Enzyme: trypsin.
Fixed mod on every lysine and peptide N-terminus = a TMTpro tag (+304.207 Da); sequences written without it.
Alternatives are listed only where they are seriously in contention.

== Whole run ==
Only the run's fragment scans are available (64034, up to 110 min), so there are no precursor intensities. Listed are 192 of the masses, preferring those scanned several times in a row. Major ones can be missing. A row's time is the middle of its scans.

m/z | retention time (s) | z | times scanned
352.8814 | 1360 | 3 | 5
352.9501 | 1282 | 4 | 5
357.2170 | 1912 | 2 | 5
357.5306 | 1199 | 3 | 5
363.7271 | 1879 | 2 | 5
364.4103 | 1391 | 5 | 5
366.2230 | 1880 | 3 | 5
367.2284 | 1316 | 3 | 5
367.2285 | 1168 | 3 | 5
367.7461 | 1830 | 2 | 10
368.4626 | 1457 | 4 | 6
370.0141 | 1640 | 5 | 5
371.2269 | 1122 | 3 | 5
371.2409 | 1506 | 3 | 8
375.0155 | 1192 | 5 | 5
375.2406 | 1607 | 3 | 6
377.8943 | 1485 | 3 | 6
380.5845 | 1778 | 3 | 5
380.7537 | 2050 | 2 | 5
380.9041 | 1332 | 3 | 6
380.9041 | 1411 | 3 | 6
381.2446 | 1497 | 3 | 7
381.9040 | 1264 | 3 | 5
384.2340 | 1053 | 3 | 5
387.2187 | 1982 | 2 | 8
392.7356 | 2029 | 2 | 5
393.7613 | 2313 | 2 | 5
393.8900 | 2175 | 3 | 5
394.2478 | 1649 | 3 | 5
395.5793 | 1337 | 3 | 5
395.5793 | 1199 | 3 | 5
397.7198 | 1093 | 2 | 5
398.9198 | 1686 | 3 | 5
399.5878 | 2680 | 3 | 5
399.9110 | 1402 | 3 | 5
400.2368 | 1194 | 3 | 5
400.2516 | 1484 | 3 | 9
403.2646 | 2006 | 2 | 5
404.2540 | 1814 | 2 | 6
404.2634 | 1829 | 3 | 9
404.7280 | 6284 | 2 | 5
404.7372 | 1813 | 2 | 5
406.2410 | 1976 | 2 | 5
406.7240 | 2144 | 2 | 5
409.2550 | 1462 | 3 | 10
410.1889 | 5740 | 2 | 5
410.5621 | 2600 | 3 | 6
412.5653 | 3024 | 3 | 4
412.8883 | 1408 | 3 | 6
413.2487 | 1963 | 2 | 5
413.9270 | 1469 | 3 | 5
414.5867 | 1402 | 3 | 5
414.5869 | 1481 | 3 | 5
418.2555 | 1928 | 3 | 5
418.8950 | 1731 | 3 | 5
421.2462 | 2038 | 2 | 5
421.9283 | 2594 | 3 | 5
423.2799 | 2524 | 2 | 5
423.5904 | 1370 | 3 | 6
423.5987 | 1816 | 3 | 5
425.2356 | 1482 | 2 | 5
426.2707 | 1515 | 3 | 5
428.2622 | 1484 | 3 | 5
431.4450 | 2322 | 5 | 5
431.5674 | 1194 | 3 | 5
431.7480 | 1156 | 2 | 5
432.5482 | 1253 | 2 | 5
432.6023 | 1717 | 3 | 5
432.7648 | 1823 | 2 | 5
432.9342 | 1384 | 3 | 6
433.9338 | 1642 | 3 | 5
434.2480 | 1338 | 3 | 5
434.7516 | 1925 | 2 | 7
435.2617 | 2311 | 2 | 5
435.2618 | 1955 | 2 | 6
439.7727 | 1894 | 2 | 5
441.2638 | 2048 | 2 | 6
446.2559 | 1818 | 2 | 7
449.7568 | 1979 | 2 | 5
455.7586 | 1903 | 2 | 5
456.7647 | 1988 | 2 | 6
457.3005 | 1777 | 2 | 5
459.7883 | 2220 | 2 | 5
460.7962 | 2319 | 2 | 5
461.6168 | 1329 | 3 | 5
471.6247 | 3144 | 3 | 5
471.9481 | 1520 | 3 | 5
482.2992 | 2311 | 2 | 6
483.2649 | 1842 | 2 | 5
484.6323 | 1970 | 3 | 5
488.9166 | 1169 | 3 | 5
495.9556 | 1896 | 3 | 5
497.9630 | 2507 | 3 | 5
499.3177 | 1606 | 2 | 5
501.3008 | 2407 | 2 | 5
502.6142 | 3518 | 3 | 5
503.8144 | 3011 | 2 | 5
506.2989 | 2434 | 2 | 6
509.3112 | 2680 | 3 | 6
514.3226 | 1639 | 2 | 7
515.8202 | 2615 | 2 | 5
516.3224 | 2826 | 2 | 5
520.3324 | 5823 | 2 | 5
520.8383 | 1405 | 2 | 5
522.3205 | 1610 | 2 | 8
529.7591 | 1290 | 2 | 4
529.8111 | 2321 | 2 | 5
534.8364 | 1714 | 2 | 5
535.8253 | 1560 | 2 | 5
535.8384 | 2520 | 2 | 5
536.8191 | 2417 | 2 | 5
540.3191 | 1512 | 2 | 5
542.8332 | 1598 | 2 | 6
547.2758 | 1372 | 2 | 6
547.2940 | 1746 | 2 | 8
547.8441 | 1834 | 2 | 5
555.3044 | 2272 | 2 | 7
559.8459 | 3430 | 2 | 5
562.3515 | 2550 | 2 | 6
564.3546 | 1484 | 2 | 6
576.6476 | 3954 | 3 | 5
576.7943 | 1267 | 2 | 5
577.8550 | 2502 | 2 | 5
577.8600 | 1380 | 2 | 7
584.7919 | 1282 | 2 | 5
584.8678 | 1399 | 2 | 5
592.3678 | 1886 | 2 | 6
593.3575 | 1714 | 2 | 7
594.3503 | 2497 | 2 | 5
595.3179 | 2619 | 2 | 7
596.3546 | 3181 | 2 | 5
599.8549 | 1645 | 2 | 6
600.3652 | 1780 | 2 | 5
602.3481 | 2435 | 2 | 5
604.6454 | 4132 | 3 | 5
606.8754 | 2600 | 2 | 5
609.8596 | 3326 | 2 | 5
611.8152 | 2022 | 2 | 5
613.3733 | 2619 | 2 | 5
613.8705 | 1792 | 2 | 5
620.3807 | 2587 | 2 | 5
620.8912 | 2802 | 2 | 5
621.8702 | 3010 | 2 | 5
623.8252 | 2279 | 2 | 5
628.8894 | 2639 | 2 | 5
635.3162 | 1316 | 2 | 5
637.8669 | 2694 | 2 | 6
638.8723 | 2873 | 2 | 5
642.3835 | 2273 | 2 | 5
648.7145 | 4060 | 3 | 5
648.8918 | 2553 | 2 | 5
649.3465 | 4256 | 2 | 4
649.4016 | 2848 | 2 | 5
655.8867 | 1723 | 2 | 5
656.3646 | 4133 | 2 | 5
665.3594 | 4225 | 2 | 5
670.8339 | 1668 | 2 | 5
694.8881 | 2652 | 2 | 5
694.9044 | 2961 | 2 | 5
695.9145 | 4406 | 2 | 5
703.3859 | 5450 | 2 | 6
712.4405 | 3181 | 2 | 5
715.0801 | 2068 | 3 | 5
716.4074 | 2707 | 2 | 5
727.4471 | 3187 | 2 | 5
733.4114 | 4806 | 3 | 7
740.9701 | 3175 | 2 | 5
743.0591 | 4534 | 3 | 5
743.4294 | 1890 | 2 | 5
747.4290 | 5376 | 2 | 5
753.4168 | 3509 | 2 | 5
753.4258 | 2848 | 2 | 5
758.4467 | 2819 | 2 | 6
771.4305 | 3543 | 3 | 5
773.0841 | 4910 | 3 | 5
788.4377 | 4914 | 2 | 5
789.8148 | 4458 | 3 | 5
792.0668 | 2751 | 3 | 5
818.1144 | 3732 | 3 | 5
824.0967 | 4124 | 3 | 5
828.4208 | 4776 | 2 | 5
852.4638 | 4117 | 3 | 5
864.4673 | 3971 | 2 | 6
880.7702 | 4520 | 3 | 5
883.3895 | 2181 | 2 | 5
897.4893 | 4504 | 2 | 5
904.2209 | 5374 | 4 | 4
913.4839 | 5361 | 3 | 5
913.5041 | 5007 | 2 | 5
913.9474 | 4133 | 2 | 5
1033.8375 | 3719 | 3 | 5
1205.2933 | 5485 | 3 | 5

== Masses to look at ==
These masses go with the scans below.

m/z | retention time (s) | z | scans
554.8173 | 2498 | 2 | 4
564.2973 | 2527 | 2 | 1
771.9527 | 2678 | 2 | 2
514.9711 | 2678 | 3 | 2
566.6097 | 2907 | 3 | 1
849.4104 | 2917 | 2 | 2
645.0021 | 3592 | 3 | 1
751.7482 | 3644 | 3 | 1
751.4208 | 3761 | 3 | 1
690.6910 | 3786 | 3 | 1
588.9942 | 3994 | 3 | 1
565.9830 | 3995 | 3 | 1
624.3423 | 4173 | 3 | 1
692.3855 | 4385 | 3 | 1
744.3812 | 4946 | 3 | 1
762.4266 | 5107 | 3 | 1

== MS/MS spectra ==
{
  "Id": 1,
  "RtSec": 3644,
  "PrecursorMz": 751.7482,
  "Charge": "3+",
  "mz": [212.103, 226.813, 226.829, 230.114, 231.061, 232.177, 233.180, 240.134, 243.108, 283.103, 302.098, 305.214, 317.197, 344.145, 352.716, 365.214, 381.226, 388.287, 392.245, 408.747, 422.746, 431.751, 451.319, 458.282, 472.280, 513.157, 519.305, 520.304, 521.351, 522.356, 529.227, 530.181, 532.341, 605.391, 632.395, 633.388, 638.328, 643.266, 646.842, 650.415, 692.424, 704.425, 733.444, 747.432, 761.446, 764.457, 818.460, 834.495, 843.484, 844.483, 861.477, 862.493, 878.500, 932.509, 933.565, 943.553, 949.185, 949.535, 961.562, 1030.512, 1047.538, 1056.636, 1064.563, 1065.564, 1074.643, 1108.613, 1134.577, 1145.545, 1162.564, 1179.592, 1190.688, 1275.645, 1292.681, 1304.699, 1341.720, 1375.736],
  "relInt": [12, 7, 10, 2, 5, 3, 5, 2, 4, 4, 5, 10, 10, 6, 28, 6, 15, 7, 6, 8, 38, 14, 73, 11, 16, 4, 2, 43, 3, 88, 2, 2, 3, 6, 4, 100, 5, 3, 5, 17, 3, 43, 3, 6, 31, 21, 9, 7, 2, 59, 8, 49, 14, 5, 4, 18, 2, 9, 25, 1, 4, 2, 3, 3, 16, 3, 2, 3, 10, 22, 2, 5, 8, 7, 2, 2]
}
Annotation:
m/z 451.319: y1 +K
m/z 522.356: y2 +A
m/z 650.415: y3 +Q
m/z 764.457: y4 +N
m/z 878.500: y5 +N
m/z 949.535: y6 +A
m/z 1064.563: y7 +D
m/z 1179.592: y8 +N(+0.98)
m/z 1292.681: y9 +L
m/z 646.842: y9^2
m/z 392.245: b1 +S
m/z 520.304: b3 +GA
m/z 633.388: b4 +L
m/z 704.425: b5 +A
m/z 761.446: b6 +G
m/z 862.493: b7 +T
m/z 961.562: b8 +V
m/z 1074.643: b9 +L
m/z 1304.699: b11 +N(+0.98)D
m/z 1375.736: b12 +A
m/z 317.197: y3-17^2
m/z 747.432: y4-17
m/z 861.477: y5-17
m/z 932.509: y6-17
m/z 1047.538: y7-17
m/z 1162.564: y8-17
m/z 1275.645: y9-17
m/z 638.328: y9-17^2
m/z 844.483: b7-18
m/z 943.553: b8-18
m/z 1056.636: b9-18
m/z 605.391: a4
m/z 834.495: a7
m/z 933.565: a8
m/z 212.103: int(AGT-18)
m/z 230.114: int(AGT)
m/z 231.061: int(N(+0.98)D)
m/z 243.108: int(NQ)
m/z 302.098: int(N(+0.98)DA)
m/z 344.145: int(LN(+0.98)D)
m/z 305.214: cleaved tag
m/z 1065.564: y7 M+1
Suggested sequence: SGALAGTVLN(+0.98)DANNQAK
Confidence: fairly confident, 90%

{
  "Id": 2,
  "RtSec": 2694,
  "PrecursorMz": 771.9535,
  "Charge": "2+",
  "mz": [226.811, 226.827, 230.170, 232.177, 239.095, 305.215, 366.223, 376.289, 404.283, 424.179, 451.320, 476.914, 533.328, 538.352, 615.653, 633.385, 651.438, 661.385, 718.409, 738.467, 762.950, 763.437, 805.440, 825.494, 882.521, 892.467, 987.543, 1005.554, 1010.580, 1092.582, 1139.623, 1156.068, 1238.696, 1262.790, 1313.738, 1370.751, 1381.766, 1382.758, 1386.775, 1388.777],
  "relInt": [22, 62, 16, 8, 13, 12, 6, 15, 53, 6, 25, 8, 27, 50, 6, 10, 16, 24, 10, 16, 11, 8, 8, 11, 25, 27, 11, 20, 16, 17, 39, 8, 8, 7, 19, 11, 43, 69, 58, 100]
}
Annotation:
m/z 451.320: y1 +K
m/z 538.352: y2 +S
m/z 651.438: y3 +I
m/z 738.467: y4 +S
m/z 825.494: y5 +S
m/z 882.521: y6 +G
m/z 1010.580: y7 +Q
m/z 1139.623: y8 +E
m/z 404.283: b1 +V
m/z 533.328: b2 +E
m/z 661.385: b3 +Q
m/z 718.409: b4 +G
m/z 805.440: b5 +S
m/z 892.467: b6 +S
m/z 1005.554: b7 +I
m/z 1092.582: b8 +S
m/z 987.543: b7-18
m/z 376.289: a1
m/z 633.385: a3
m/z 762.950: parent-18^2
m/z 763.437: parent-17^2
m/z 305.215: cleaved tag
Suggested sequence: VEQGSSISK
Confidence: confident, 99%

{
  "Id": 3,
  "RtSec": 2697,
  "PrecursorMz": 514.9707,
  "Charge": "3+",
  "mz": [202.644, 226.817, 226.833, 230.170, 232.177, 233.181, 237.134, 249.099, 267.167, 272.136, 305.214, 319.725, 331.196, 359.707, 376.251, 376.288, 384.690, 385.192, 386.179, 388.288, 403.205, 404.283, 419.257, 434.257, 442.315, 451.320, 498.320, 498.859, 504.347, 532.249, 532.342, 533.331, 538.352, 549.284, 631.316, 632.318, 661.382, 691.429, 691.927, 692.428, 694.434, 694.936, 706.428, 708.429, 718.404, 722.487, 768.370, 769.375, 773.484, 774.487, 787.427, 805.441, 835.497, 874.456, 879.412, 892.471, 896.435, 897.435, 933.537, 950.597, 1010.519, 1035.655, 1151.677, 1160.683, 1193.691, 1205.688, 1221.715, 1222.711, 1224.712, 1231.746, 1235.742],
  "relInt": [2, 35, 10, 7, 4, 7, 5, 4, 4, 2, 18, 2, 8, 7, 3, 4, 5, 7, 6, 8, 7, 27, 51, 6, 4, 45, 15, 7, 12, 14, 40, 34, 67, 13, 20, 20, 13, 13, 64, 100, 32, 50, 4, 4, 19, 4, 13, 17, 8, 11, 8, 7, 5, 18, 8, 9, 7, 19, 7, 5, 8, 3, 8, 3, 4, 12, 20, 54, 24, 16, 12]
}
The same neutral mass as scan 2, at another charge and at about the same time. The peaks in common include scan 2's b1, b2, b3, b4, b5, b6, y1 and y2.
Annotation:
m/z 451.320: y1 +K
m/z 538.352: y2 +S
m/z 404.283: b1 +V
m/z 533.331: b2 +E
m/z 661.382: b3 +Q
m/z 718.404: b4 +G
m/z 805.441: b5 +S
m/z 892.471: b6 +S
m/z 787.427: b5-18
m/z 874.456: b6-18
m/z 376.288: a1
m/z 305.214: cleaved tag
Suggested sequence: VEQGSSISK
Confidence: confident, 99%
Looks chimeric with: NIIQHVENNR (3+, m/z 514.29): y3 403.205, y4 532.249, b2 532.342, y5 631.316, y6 768.370, b4 773.484, y7 896.435

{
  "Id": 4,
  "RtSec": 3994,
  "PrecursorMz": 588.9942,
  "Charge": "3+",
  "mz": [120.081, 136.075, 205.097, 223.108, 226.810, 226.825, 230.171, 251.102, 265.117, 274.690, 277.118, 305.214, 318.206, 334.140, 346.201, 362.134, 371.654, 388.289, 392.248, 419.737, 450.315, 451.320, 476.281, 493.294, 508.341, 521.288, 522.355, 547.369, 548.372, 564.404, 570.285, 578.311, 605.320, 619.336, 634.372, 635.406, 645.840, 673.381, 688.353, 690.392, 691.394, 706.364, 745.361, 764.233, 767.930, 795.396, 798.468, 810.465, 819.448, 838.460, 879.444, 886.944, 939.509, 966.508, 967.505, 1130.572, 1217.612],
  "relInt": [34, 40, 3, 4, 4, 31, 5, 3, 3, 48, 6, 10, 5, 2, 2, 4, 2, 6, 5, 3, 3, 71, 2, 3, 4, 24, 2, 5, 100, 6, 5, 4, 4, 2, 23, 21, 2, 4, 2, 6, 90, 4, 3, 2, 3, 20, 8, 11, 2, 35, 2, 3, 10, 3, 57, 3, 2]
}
Annotation:
m/z 451.320: y1 +K
m/z 548.372: y2 +P
m/z 274.690: y2^2
m/z 635.406: y3 +S
m/z 318.206: y3^2
m/z 798.468: y4 +Y
m/z 392.248: b1 +S
m/z 521.288: b2 +E
m/z 634.372: b3 +L
m/z 691.394: b4 +G
m/z 838.460: b5 +F
m/z 967.505: b6 +E
m/z 1130.572: b7 +Y
m/z 673.381: b4-18
m/z 493.294: a2
m/z 810.465: a5
m/z 939.509: a6
m/z 205.097: int(GF)
m/z 223.108: int(YS-28)
m/z 251.102: int(YS)
m/z 277.118: int(FE)
m/z 334.140: int(GFE)
m/z 120.081: Imm-F
m/z 136.075: Imm-Y
m/z 305.214: cleaved tag
Suggested sequence: SELGFEYSPK
Confidence: confident, 99%

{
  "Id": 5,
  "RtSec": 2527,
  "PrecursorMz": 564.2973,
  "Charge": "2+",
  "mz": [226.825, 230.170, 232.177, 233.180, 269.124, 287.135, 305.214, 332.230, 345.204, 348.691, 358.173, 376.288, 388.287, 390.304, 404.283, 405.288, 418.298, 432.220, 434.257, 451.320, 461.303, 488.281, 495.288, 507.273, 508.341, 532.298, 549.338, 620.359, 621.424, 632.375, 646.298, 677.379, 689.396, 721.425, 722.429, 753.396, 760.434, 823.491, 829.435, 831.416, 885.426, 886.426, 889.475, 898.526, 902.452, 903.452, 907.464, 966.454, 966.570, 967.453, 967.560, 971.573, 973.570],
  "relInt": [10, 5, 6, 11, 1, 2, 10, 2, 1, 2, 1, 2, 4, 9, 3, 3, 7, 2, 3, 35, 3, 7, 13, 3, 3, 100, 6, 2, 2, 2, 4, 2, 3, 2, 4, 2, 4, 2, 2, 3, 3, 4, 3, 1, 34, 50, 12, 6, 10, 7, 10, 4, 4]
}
Annotation:
m/z 432.220: y4
m/z 418.298: b1 +I
m/z 549.338: b2 +M
m/z 753.396: b4 +M(+15.99)G
m/z 287.135: y2-17
m/z 358.173: y3-17
m/z 646.298: y6-64
m/z 632.375: b3-64
m/z 689.396: b4-64
m/z 760.434: b5-64
m/z 889.475: b6-64
m/z 390.304: a1
m/z 532.298: parent-64^2
m/z 305.214: cleaved tag
Suggested sequence: IMM(+15.99)GAER
Confidence: fairly confident, 90%

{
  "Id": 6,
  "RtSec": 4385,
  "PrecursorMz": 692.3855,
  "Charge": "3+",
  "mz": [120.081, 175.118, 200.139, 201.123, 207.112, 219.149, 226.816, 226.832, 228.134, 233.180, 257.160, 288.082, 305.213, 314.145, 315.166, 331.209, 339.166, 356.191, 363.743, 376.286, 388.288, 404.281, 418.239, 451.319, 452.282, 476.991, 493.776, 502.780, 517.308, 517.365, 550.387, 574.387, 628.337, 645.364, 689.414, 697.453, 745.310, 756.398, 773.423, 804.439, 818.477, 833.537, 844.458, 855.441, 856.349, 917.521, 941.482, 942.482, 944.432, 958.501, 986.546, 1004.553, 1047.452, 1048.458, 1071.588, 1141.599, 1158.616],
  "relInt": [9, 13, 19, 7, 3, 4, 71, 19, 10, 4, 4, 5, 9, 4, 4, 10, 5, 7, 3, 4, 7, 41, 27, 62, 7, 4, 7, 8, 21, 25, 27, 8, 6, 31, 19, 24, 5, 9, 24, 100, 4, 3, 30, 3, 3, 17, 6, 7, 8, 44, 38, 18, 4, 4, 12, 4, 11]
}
Annotation:
m/z 175.118: y1 +R
m/z 331.209: y3 +GV
m/z 418.239: y4 +S
m/z 517.308: y5 +V
m/z 645.364: y6 +Q
m/z 773.423: y7 +Q
m/z 844.458: y8 +A
m/z 958.501: y9 +N
m/z 1071.588: y10 +L
m/z 1158.616: y11 +S
m/z 404.281: b1 +V
m/z 517.365: b2 +L
m/z 574.387: b3 +G
m/z 689.414: b4 +D
m/z 804.439: b5 +D
m/z 917.521: b6 +L
m/z 1004.553: b7 +S
m/z 257.160: y2-17
m/z 628.337: y6-17
m/z 756.398: y7-17
m/z 941.482: y9-17
m/z 1141.599: y11-17
m/z 986.546: b7-18
m/z 376.286: a1
m/z 200.139: int(LN-28)
m/z 201.123: int(LS)
m/z 228.134: int(LN)
m/z 288.082: int(GDD)
m/z 314.145: int(NAQ)
m/z 315.166: int(SLN)
m/z 356.191: int(QQV)
m/z 305.213: cleaved tag
Suggested sequence: VLGDDLSLNAQQVSGVR
Confidence: confident, 99%

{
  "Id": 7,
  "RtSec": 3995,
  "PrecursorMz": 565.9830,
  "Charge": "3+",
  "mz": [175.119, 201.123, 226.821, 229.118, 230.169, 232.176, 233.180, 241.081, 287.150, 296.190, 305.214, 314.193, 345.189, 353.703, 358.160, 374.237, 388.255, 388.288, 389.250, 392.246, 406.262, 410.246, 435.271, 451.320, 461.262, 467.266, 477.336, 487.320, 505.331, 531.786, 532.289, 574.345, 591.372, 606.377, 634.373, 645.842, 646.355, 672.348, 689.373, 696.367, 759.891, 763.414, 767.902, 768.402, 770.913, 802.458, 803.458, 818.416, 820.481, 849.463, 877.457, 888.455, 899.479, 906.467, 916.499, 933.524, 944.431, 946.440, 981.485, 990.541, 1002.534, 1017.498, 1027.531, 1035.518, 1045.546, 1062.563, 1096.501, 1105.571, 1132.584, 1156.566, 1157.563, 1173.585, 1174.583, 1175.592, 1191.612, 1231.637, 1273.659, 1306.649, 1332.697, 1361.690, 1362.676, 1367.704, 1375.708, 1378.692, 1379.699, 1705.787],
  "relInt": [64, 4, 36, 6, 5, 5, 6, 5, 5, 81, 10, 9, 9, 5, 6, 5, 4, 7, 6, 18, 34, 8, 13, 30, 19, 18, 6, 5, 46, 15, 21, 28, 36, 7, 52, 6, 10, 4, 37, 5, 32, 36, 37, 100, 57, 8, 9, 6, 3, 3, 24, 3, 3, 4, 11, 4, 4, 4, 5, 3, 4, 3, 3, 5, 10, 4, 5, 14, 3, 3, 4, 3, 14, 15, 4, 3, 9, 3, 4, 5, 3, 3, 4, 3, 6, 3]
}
Annotation:
m/z 175.119: y1 +R
m/z 591.372: y4 +LFR
m/z 296.190: y4^2
m/z 353.703: y5^2 +D
m/z 410.246: y6^2 +L
m/z 933.524: y7 +N
m/z 467.266: y7^2
m/z 1062.563: y8 +E
m/z 531.786: y8^2
m/z 1191.612: y9 +E
m/z 645.842: y10^2 +V
m/z 406.262: b1 +T
m/z 505.331: b2 +V
m/z 634.373: b3 +E
m/z 763.414: b4 +E
m/z 877.457: b5 +N
m/z 990.541: b6 +L
m/z 1105.571: b7 +D
m/z 314.193: y2-17
m/z 461.262: y3-17
m/z 574.345: y4-17
m/z 689.373: y5-17
m/z 345.189: y5-17^2
m/z 802.458: y6-17
m/z 916.499: y7-17
m/z 1045.546: y8-17
m/z 1174.583: y9-17
m/z 1273.659: y10-17
m/z 487.320: b2-18
m/z 477.336: a2
m/z 606.377: a3
m/z 849.463: a5
m/z 201.123: int(VE-28)
m/z 229.118: int(VE)
m/z 358.160: int(VEE)
m/z 532.289: int(DLFR)
m/z 305.214: cleaved tag
m/z 1175.592: y9-17 M+1
Suggested sequence: TVEENLDLFRR
Confidence: confident, 99%
Looks chimeric with: SPLDYEHYLTR (3+, m/z 566.63): y3 389.250, y6 818.416, y8 1096.501, y10 1306.649

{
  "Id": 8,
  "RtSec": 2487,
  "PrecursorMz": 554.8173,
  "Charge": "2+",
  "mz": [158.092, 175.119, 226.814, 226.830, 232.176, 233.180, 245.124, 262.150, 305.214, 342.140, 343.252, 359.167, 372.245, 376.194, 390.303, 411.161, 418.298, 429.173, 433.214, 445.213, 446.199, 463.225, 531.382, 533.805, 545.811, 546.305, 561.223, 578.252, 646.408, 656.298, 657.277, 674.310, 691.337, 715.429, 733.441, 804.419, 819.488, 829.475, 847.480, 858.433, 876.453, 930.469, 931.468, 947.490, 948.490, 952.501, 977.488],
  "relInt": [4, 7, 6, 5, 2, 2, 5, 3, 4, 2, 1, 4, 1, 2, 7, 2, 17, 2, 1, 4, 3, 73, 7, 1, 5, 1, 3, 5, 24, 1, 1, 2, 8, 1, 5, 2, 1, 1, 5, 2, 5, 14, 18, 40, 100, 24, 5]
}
Annotation:
m/z 175.119: y1 +R
m/z 262.150: y2 +S
m/z 376.194: y3 +N
m/z 463.225: y4 +S
m/z 578.252: y5 +D
m/z 691.337: y6 +I
m/z 418.298: b1 +I
m/z 531.382: b2 +I
m/z 646.408: b3 +D
m/z 733.441: b4 +S
m/z 847.480: b5 +N
m/z 158.092: y1-17
m/z 245.124: y2-17
m/z 359.167: y3-17
m/z 445.213: y4-18
m/z 446.199: y4-17
m/z 561.223: y5-17
m/z 674.310: y6-17
m/z 715.429: b4-18
m/z 829.475: b5-18
m/z 390.303: a1
m/z 819.488: a5
m/z 545.811: parent-18^2
m/z 546.305: parent-17^2
m/z 305.214: cleaved tag
Suggested sequence: IIDSNSR
Confidence: confident, 99%

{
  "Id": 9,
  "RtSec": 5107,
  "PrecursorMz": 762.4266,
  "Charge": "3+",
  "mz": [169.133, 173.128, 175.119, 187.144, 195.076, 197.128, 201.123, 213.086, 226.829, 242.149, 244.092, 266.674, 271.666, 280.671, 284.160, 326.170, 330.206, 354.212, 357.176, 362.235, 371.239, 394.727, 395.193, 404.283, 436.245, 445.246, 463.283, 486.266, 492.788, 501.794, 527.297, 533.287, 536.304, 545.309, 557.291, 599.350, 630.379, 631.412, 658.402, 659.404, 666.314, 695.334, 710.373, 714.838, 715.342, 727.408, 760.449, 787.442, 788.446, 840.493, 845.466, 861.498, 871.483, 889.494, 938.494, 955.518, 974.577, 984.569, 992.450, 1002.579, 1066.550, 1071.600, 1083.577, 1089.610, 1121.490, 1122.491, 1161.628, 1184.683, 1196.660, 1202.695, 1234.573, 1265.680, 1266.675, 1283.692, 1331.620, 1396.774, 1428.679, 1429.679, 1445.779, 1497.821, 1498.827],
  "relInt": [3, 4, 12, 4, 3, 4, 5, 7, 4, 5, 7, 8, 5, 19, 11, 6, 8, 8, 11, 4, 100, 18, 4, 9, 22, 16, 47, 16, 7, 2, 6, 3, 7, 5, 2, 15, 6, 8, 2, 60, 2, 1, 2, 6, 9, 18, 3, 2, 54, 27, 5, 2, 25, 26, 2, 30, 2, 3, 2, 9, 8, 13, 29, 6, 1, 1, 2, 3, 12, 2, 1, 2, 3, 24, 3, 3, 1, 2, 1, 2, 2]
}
Annotation:
m/z 175.119: y1 +R
m/z 371.239: y3 +PV
m/z 486.266: y4 +D
m/z 599.350: y5 +L
m/z 727.408: y6 +Q
m/z 840.493: y7 +L
m/z 955.518: y8 +D
m/z 1083.577: y9 +Q
m/z 1196.660: y10 +L
m/z 1283.692: y11 +S
m/z 1396.774: y12 +L
m/z 1497.821: y13 +T
m/z 362.235: b1 +G
m/z 463.283: b2 +T
m/z 659.404: b4 +PV
m/z 788.446: b5 +E
m/z 889.494: b6 +T
m/z 1002.579: b7 +L
m/z 1089.610: b8 +S
m/z 1202.695: b9 +L
m/z 1445.779: b11 +QD
m/z 354.212: y3-17
m/z 938.494: y8-17
m/z 1066.550: y9-17
m/z 533.287: y9-18^2
m/z 1265.680: y11-18
m/z 1266.675: y11-17
m/z 871.483: b6-18
m/z 984.569: b7-18
m/z 1071.600: b8-18
m/z 1184.683: b9-18
m/z 631.412: a4
m/z 760.449: a5
m/z 861.498: a6
m/z 974.577: a7
m/z 169.133: int(PV-28)
m/z 173.128: int(LS-28)
m/z 197.128: int(PV)
m/z 201.123: int(LS)
m/z 213.086: int(DP)
m/z 242.149: int(LQ)
m/z 244.092: int(QD)
m/z 326.170: int(PVE)
m/z 357.176: int(LQD)
m/z 1498.827: y13 M+1
Suggested sequence: GTPVETLSLQDLQLDPVR
Confidence: confident, 99%

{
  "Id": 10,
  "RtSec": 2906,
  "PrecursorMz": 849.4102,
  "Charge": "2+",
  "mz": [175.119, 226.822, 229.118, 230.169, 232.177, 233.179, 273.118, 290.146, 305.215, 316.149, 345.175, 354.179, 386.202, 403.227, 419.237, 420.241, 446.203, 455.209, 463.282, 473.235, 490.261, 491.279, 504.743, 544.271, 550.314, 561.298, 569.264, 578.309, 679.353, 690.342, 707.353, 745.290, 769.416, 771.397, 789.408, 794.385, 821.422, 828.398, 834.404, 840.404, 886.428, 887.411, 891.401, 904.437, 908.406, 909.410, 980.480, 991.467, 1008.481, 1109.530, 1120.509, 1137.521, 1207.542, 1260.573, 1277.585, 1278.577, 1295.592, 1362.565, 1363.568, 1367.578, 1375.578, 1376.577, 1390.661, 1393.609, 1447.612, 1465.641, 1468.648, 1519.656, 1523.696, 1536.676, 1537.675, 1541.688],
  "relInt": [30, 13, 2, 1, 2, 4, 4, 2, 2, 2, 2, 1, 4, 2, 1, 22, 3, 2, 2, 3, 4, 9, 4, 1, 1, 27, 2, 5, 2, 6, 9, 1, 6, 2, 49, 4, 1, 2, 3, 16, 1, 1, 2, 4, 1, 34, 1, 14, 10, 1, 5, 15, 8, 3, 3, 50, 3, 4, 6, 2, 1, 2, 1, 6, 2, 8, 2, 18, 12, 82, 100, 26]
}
Annotation:
m/z 175.119: y1 +R
m/z 290.146: y2 +D
m/z 403.227: y3 +L
m/z 490.261: y4 +S
m/z 561.298: y5 +A
m/z 690.342: y6 +E
m/z 789.408: y7 +V
m/z 904.437: y8 +D
m/z 991.467: y9 +S
m/z 1120.509: y10 +E
m/z 1207.542: y11 +S
m/z 1278.577: y12 +A
m/z 420.241: b1 +D
m/z 491.279: b2 +A
m/z 578.309: b3 +S
m/z 707.353: b4 +E
m/z 794.385: b5 +S
m/z 909.410: b6 +D
m/z 1008.481: b7 +V
m/z 1137.521: b8 +E
m/z 1295.592: b10 +AS
m/z 1523.696: b12 +LD
m/z 273.118: y2-17
m/z 386.202: y3-17
m/z 473.235: y4-17
m/z 544.271: y5-17
m/z 771.397: y7-18
m/z 886.428: y8-18
m/z 887.411: y8-17
m/z 1260.573: y12-18
m/z 891.401: b6-18
m/z 1277.585: b10-18
m/z 1390.661: b11-18
m/z 463.282: a2
m/z 550.314: a3
m/z 679.353: a4
m/z 980.480: a7
m/z 1109.530: a8
m/z 840.404: parent-18^2
m/z 229.118: int(VE)
m/z 316.149: int(SLD)
m/z 305.215: cleaved tag
Suggested sequence: DASESDVEASLDR
Confidence: confident, 99%

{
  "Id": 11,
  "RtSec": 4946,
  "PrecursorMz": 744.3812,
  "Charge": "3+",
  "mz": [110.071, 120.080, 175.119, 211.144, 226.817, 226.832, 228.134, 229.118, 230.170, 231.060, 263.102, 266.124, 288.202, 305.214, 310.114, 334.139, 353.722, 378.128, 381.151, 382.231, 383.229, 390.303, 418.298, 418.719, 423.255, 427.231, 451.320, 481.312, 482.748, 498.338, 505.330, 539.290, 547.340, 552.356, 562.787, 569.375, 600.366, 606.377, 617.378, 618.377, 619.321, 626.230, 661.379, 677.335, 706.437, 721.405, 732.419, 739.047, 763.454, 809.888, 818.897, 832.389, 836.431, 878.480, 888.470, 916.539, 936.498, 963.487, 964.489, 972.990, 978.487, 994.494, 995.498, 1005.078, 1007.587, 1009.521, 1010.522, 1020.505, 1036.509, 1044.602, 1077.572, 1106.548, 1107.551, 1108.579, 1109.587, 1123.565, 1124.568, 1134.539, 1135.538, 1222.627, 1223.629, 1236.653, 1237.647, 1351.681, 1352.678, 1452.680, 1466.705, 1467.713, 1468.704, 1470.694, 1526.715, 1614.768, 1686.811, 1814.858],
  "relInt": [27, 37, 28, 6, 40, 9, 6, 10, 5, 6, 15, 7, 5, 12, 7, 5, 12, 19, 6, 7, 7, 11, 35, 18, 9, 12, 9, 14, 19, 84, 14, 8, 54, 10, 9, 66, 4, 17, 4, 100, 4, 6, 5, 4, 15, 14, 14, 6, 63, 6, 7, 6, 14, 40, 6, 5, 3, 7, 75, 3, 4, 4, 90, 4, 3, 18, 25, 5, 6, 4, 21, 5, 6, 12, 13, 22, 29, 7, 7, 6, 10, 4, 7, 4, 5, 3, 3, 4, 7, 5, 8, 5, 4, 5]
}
Annotation:
m/z 175.119: y1 +R
m/z 288.202: y2 +L
m/z 498.338: y4 +PL
m/z 569.375: y5 +A
m/z 706.437: y6 +H
m/z 353.722: y6^2
m/z 763.454: y7 +G
m/z 382.231: y7^2
m/z 878.480: y8 +D
m/z 1009.521: y9 +M
m/z 1123.565: y10 +N
m/z 1236.653: y11 +L
m/z 1351.681: y12 +D
m/z 1466.705: y13 +D
m/z 418.298: b1 +I
m/z 547.340: b2 +E
m/z 618.377: b3 +A
m/z 995.498: b6 +FDD
m/z 1108.579: b7 +L
m/z 1222.627: b8 +N
m/z 1468.704: b10 +MD
m/z 481.312: y4-17
m/z 1106.548: y10-17
m/z 600.366: b3-18
m/z 1020.505: b16-17^2
m/z 390.303: a1
m/z 211.144: int(PL)
m/z 228.134: int(LN)
m/z 229.118: int(DL)
m/z 231.060: int(DD)
m/z 263.102: int(FD)
m/z 266.124: int(GHA)
m/z 310.114: int(DGH)
m/z 334.139: int(AFD)
m/z 378.128: int(FDD)
m/z 381.151: int(DGHA)
m/z 110.071: Imm-H
m/z 120.080: Imm-F
m/z 305.214: cleaved tag
m/z 1107.551: y10-17 M+1
m/z 1109.587: b7 M+1
m/z 1124.568: y10 M+1
m/z 1352.678: y12 M+1
m/z 1467.713: y13 M+1
Suggested sequence: IEAFDDLNMDGHAPLLR
Confidence: fairly confident, 90%

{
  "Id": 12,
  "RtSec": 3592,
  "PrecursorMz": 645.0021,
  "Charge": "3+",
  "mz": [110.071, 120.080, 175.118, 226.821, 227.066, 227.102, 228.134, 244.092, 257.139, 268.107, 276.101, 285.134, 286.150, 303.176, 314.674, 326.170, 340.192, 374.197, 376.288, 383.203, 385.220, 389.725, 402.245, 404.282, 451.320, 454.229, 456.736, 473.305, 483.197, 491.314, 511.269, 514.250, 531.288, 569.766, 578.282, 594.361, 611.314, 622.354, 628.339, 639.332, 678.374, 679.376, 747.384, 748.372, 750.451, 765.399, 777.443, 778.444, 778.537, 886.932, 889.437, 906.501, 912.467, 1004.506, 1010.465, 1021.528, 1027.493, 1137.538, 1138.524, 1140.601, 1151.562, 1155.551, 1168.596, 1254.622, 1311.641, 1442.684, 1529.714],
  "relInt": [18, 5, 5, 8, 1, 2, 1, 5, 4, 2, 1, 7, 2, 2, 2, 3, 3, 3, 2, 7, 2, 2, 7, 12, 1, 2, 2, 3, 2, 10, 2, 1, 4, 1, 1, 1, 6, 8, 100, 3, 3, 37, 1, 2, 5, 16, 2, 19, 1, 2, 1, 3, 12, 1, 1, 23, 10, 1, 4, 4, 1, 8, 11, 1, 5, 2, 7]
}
Annotation:
m/z 175.118: y1 +R
m/z 303.176: y2 +Q
m/z 402.245: y3 +V
m/z 531.288: y4 +E
m/z 628.339: y5 +P
m/z 314.674: y5^2
m/z 765.399: y6 +H
m/z 383.203: y6^2
m/z 912.467: y7 +F
m/z 456.736: y7^2
m/z 1027.493: y8 +D
m/z 514.250: y8^2
m/z 1155.551: y9 +Q
m/z 578.282: y9^2
m/z 1254.622: y10 +V
m/z 1311.641: y11 +G
m/z 1442.684: y12 +M
m/z 1529.714: y13 +S
m/z 404.282: b1 +V
m/z 491.314: b2 +S
m/z 622.354: b3 +M
m/z 679.376: b4 +G
m/z 778.444: b5 +V
m/z 906.501: b6 +Q
m/z 1021.528: b7 +D
m/z 1168.596: b8 +F
m/z 286.150: y2-17
m/z 385.220: y3-17
m/z 257.139: y4-18^2
m/z 611.314: y5-17
m/z 747.384: y6-18
m/z 748.372: y6-17
m/z 374.197: y6-18^2
m/z 1010.465: y8-17
m/z 1137.538: y9-18
m/z 1138.524: y9-17
m/z 569.766: y9-17^2
m/z 473.305: b2-18
m/z 1004.506: b7-17
m/z 1151.562: b8-17
m/z 376.288: a1
m/z 594.361: a3
m/z 750.451: a5
m/z 1140.601: a8
m/z 639.332: parent-17^3
m/z 227.102: int(PE)
m/z 228.134: int(VQ)
m/z 244.092: int(QD)
m/z 276.101: int(SMG)
m/z 285.134: int(FH)
m/z 326.170: int(PEV)
m/z 454.229: int(PEVQ)
m/z 110.071: Imm-H
m/z 120.080: Imm-F
Suggested sequence: VSMGVQDFHPEVQR
Confidence: confident, 99%

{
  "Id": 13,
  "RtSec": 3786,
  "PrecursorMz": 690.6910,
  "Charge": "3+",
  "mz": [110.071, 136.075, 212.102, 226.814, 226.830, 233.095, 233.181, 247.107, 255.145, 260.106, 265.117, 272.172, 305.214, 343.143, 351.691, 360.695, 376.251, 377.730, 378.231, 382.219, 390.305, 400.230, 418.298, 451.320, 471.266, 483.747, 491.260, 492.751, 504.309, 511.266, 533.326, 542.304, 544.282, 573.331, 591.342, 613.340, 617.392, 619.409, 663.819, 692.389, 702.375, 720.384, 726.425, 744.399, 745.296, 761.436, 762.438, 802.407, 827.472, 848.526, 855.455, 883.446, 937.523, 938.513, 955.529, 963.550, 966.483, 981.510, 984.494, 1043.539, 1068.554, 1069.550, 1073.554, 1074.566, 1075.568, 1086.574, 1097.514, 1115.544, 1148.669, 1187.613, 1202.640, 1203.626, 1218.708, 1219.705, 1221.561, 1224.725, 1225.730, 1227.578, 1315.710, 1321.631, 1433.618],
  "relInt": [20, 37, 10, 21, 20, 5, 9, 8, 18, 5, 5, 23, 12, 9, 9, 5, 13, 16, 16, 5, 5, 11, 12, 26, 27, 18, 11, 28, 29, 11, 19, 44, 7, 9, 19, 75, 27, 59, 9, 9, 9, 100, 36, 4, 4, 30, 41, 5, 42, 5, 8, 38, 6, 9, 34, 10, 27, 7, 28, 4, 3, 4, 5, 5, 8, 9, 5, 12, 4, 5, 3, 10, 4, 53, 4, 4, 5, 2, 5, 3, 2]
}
Annotation:
m/z 272.172: y2 +PR
m/z 400.230: y3 +Q
m/z 471.266: y4 +A
m/z 542.304: y5 +A
m/z 613.340: y6 +A
m/z 726.425: y7 +L
m/z 827.472: y8 +T
m/z 955.529: y9 +Q
m/z 1086.574: y10 +M
m/z 1187.613: y11 +T
m/z 376.251: b1 +A
m/z 504.309: b3 +GA
m/z 591.342: b4 +S
m/z 720.384: b5 +E
m/z 883.446: b6 +Y
m/z 984.494: b7 +T
m/z 1115.544: b8 +M
m/z 255.145: y2-17
m/z 382.219: y3-18
m/z 937.523: y9-18
m/z 1068.554: y10-18
m/z 1069.550: y10-17
m/z 573.331: b4-18
m/z 702.375: b5-18
m/z 966.483: b7-18
m/z 1097.514: b8-18
m/z 692.389: a5
m/z 855.455: a6
m/z 233.095: int(TM)
m/z 247.107: int(YT-18)
m/z 260.106: int(MQ)
m/z 265.117: int(YT)
m/z 136.075: Imm-Y
m/z 305.214: cleaved tag
Suggested sequence: AGASEYTMQTLAAAQPR
Confidence: confident, 99%

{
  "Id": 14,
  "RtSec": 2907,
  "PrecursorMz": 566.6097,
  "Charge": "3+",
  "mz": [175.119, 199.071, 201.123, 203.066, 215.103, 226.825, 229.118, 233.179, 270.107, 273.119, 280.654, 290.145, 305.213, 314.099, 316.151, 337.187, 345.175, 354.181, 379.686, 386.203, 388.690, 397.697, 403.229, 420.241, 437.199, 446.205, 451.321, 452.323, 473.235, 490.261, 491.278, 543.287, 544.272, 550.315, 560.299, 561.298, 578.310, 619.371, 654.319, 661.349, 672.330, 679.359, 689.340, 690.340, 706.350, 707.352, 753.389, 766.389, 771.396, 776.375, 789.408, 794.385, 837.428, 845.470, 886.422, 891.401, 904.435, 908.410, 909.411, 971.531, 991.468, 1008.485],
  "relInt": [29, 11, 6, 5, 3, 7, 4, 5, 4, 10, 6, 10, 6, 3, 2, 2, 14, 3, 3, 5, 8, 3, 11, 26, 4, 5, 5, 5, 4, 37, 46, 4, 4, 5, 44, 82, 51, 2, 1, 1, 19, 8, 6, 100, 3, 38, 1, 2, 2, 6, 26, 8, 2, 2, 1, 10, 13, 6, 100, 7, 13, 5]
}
Same neutral mass as scan 10, at another charge and at about the same time. Recurring here: scan 10's y2, y3, y4, y5, y6, y7, y8 and y9.
Annotation:
m/z 175.119: y1 +R
m/z 290.145: y2 +D
m/z 403.229: y3 +L
m/z 490.261: y4 +S
m/z 561.298: y5 +A
m/z 690.340: y6 +E
m/z 789.408: y7 +V
m/z 904.435: y8 +D
m/z 991.468: y9 +S
m/z 420.241: b1 +D
m/z 491.278: b2 +A
m/z 578.310: b3 +S
m/z 707.352: b4 +E
m/z 794.385: b5 +S
m/z 909.411: b6 +D
m/z 1008.485: b7 +V
m/z 273.119: y2-17
m/z 386.203: y3-17
m/z 473.235: y4-17
m/z 543.287: y5-18
m/z 544.272: y5-17
m/z 672.330: y6-18
m/z 771.396: y7-18
m/z 886.422: y8-18
m/z 560.299: b3-18
m/z 689.340: b4-18
m/z 776.375: b5-18
m/z 891.401: b6-18
m/z 550.315: a3
m/z 679.359: a4
m/z 766.389: a5
m/z 201.123: int(SL)
m/z 203.066: int(SD)
m/z 215.103: int(DV)
m/z 229.118: int(VE)
m/z 316.151: int(SLD)
m/z 305.213: cleaved tag
Suggested sequence: DASESDVEASLDR
Confidence: confident, 99%

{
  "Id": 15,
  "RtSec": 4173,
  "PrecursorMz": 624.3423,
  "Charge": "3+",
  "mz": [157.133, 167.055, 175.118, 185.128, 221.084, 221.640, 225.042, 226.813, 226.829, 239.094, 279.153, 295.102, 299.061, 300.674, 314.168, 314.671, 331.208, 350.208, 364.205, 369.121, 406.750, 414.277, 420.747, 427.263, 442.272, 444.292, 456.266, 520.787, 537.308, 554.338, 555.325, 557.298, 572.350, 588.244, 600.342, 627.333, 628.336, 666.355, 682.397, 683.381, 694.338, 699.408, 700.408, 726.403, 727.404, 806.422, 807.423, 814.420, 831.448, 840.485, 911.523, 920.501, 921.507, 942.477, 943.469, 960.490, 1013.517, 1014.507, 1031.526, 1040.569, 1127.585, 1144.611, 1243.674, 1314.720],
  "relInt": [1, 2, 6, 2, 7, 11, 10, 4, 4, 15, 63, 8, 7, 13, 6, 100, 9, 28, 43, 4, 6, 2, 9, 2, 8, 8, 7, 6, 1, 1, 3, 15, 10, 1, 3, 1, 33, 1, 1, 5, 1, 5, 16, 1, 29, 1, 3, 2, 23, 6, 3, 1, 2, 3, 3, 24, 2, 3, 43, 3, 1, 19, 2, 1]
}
Annotation:
m/z 175.118: y1 +R
m/z 331.208: y3 +GV
m/z 444.292: y4 +L
m/z 572.350: y5 +Q
m/z 700.408: y6 +Q
m/z 831.448: y7 +M
m/z 960.490: y8 +E
m/z 1031.526: y9 +A
m/z 1144.611: y10 +I
m/z 1243.674: y11 +V
m/z 1314.720: y12 +A
m/z 442.272: b1 +H
m/z 221.640: b1^2
m/z 557.298: b2 +D
m/z 279.153: b2^2
m/z 628.336: b3 +A
m/z 314.671: b3^2
m/z 727.404: b4 +V
m/z 364.205: b4^2
m/z 840.485: b5 +I
m/z 420.747: b5^2
m/z 911.523: b6 +A
m/z 456.266: b6^2
m/z 1040.569: b7 +E
m/z 520.787: b7^2
m/z 427.263: y4-17
m/z 555.325: y5-17
m/z 683.381: y6-17
m/z 814.420: y7-17
m/z 942.477: y8-18
m/z 943.469: y8-17
m/z 1013.517: y9-18
m/z 1014.507: y9-17
m/z 1127.585: y10-17
m/z 414.277: a1
m/z 600.342: a3
m/z 699.408: a4
m/z 157.133: int(IA-28)
m/z 185.128: int(IA)
m/z 314.168: int(IAE)
Suggested sequence: HDAVIAEMQQLGVR
Confidence: confident, 99%

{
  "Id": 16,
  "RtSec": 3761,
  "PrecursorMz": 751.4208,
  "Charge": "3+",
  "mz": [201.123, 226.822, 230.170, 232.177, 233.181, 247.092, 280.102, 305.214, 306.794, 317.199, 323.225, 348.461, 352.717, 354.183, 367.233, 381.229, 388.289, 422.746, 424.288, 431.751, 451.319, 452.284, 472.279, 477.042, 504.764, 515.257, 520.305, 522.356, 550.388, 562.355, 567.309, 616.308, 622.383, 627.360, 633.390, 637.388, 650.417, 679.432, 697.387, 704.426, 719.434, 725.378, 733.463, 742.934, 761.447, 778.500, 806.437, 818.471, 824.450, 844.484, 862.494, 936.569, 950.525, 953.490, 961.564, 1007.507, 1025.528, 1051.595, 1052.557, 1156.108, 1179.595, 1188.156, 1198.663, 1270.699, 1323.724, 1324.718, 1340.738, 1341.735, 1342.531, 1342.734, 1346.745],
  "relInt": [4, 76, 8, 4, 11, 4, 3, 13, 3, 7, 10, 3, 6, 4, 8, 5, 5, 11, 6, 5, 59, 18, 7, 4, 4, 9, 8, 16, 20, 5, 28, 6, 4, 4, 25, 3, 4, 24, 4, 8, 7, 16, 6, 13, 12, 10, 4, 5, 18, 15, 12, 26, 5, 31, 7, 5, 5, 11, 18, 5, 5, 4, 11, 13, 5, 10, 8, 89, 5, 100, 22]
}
Against scan 1, this peptide measures about 0.98 Da lighter. Shared peaks include that scan's b4, b5, b6, b7, b8, y1, y2 and y3.
Annotation:
m/z 451.319: y1 +K
m/z 522.356: y2 +A
m/z 650.417: y3 +Q
m/z 520.305: b3 +SGA
m/z 633.390: b4 +L
m/z 704.426: b5 +A
m/z 761.447: b6 +G
m/z 862.494: b7 +T
m/z 961.564: b8 +V
m/z 317.199: y3-17^2
m/z 844.484: b7-18
m/z 305.214: cleaved tag
Suggested sequence: SGALAGTVLNDANNQAK
Confidence: confident, 99%
Looks chimeric with: FDGTVEVK (2+, m/z 751.94): y2 550.388, b2 567.309, y3 679.432, b4 725.378, y4 778.500, b5 824.450, y6 936.569, b6 953.490, y7 1051.595, b7 1052.557

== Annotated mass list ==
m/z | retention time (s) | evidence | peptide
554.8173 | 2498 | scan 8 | IIDSNSR
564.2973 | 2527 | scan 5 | IMM(+15.99)GAER
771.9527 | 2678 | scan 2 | VEQGSSISK
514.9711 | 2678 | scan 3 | VEQGSSISK
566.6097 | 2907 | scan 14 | DASESDVEASLDR
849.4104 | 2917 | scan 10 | DASESDVEASLDR
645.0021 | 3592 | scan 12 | VSMGVQDFHPEVQR
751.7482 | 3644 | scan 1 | SGALAGTVLN(+0.98)DANNQAK
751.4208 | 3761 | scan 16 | SGALAGTVLNDANNQAK
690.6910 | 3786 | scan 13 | AGASEYTMQTLAAAQPR
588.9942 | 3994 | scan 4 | SELGFEYSPK
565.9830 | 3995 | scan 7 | TVEENLDLFRR
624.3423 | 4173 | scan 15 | HDAVIAEMQQLGVR
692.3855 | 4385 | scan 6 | VLGDDLSLNAQQVSGVR
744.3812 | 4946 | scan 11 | IEAFDDLNMDGHAPLLR
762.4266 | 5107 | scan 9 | GTPVETLSLQDLQLDPVR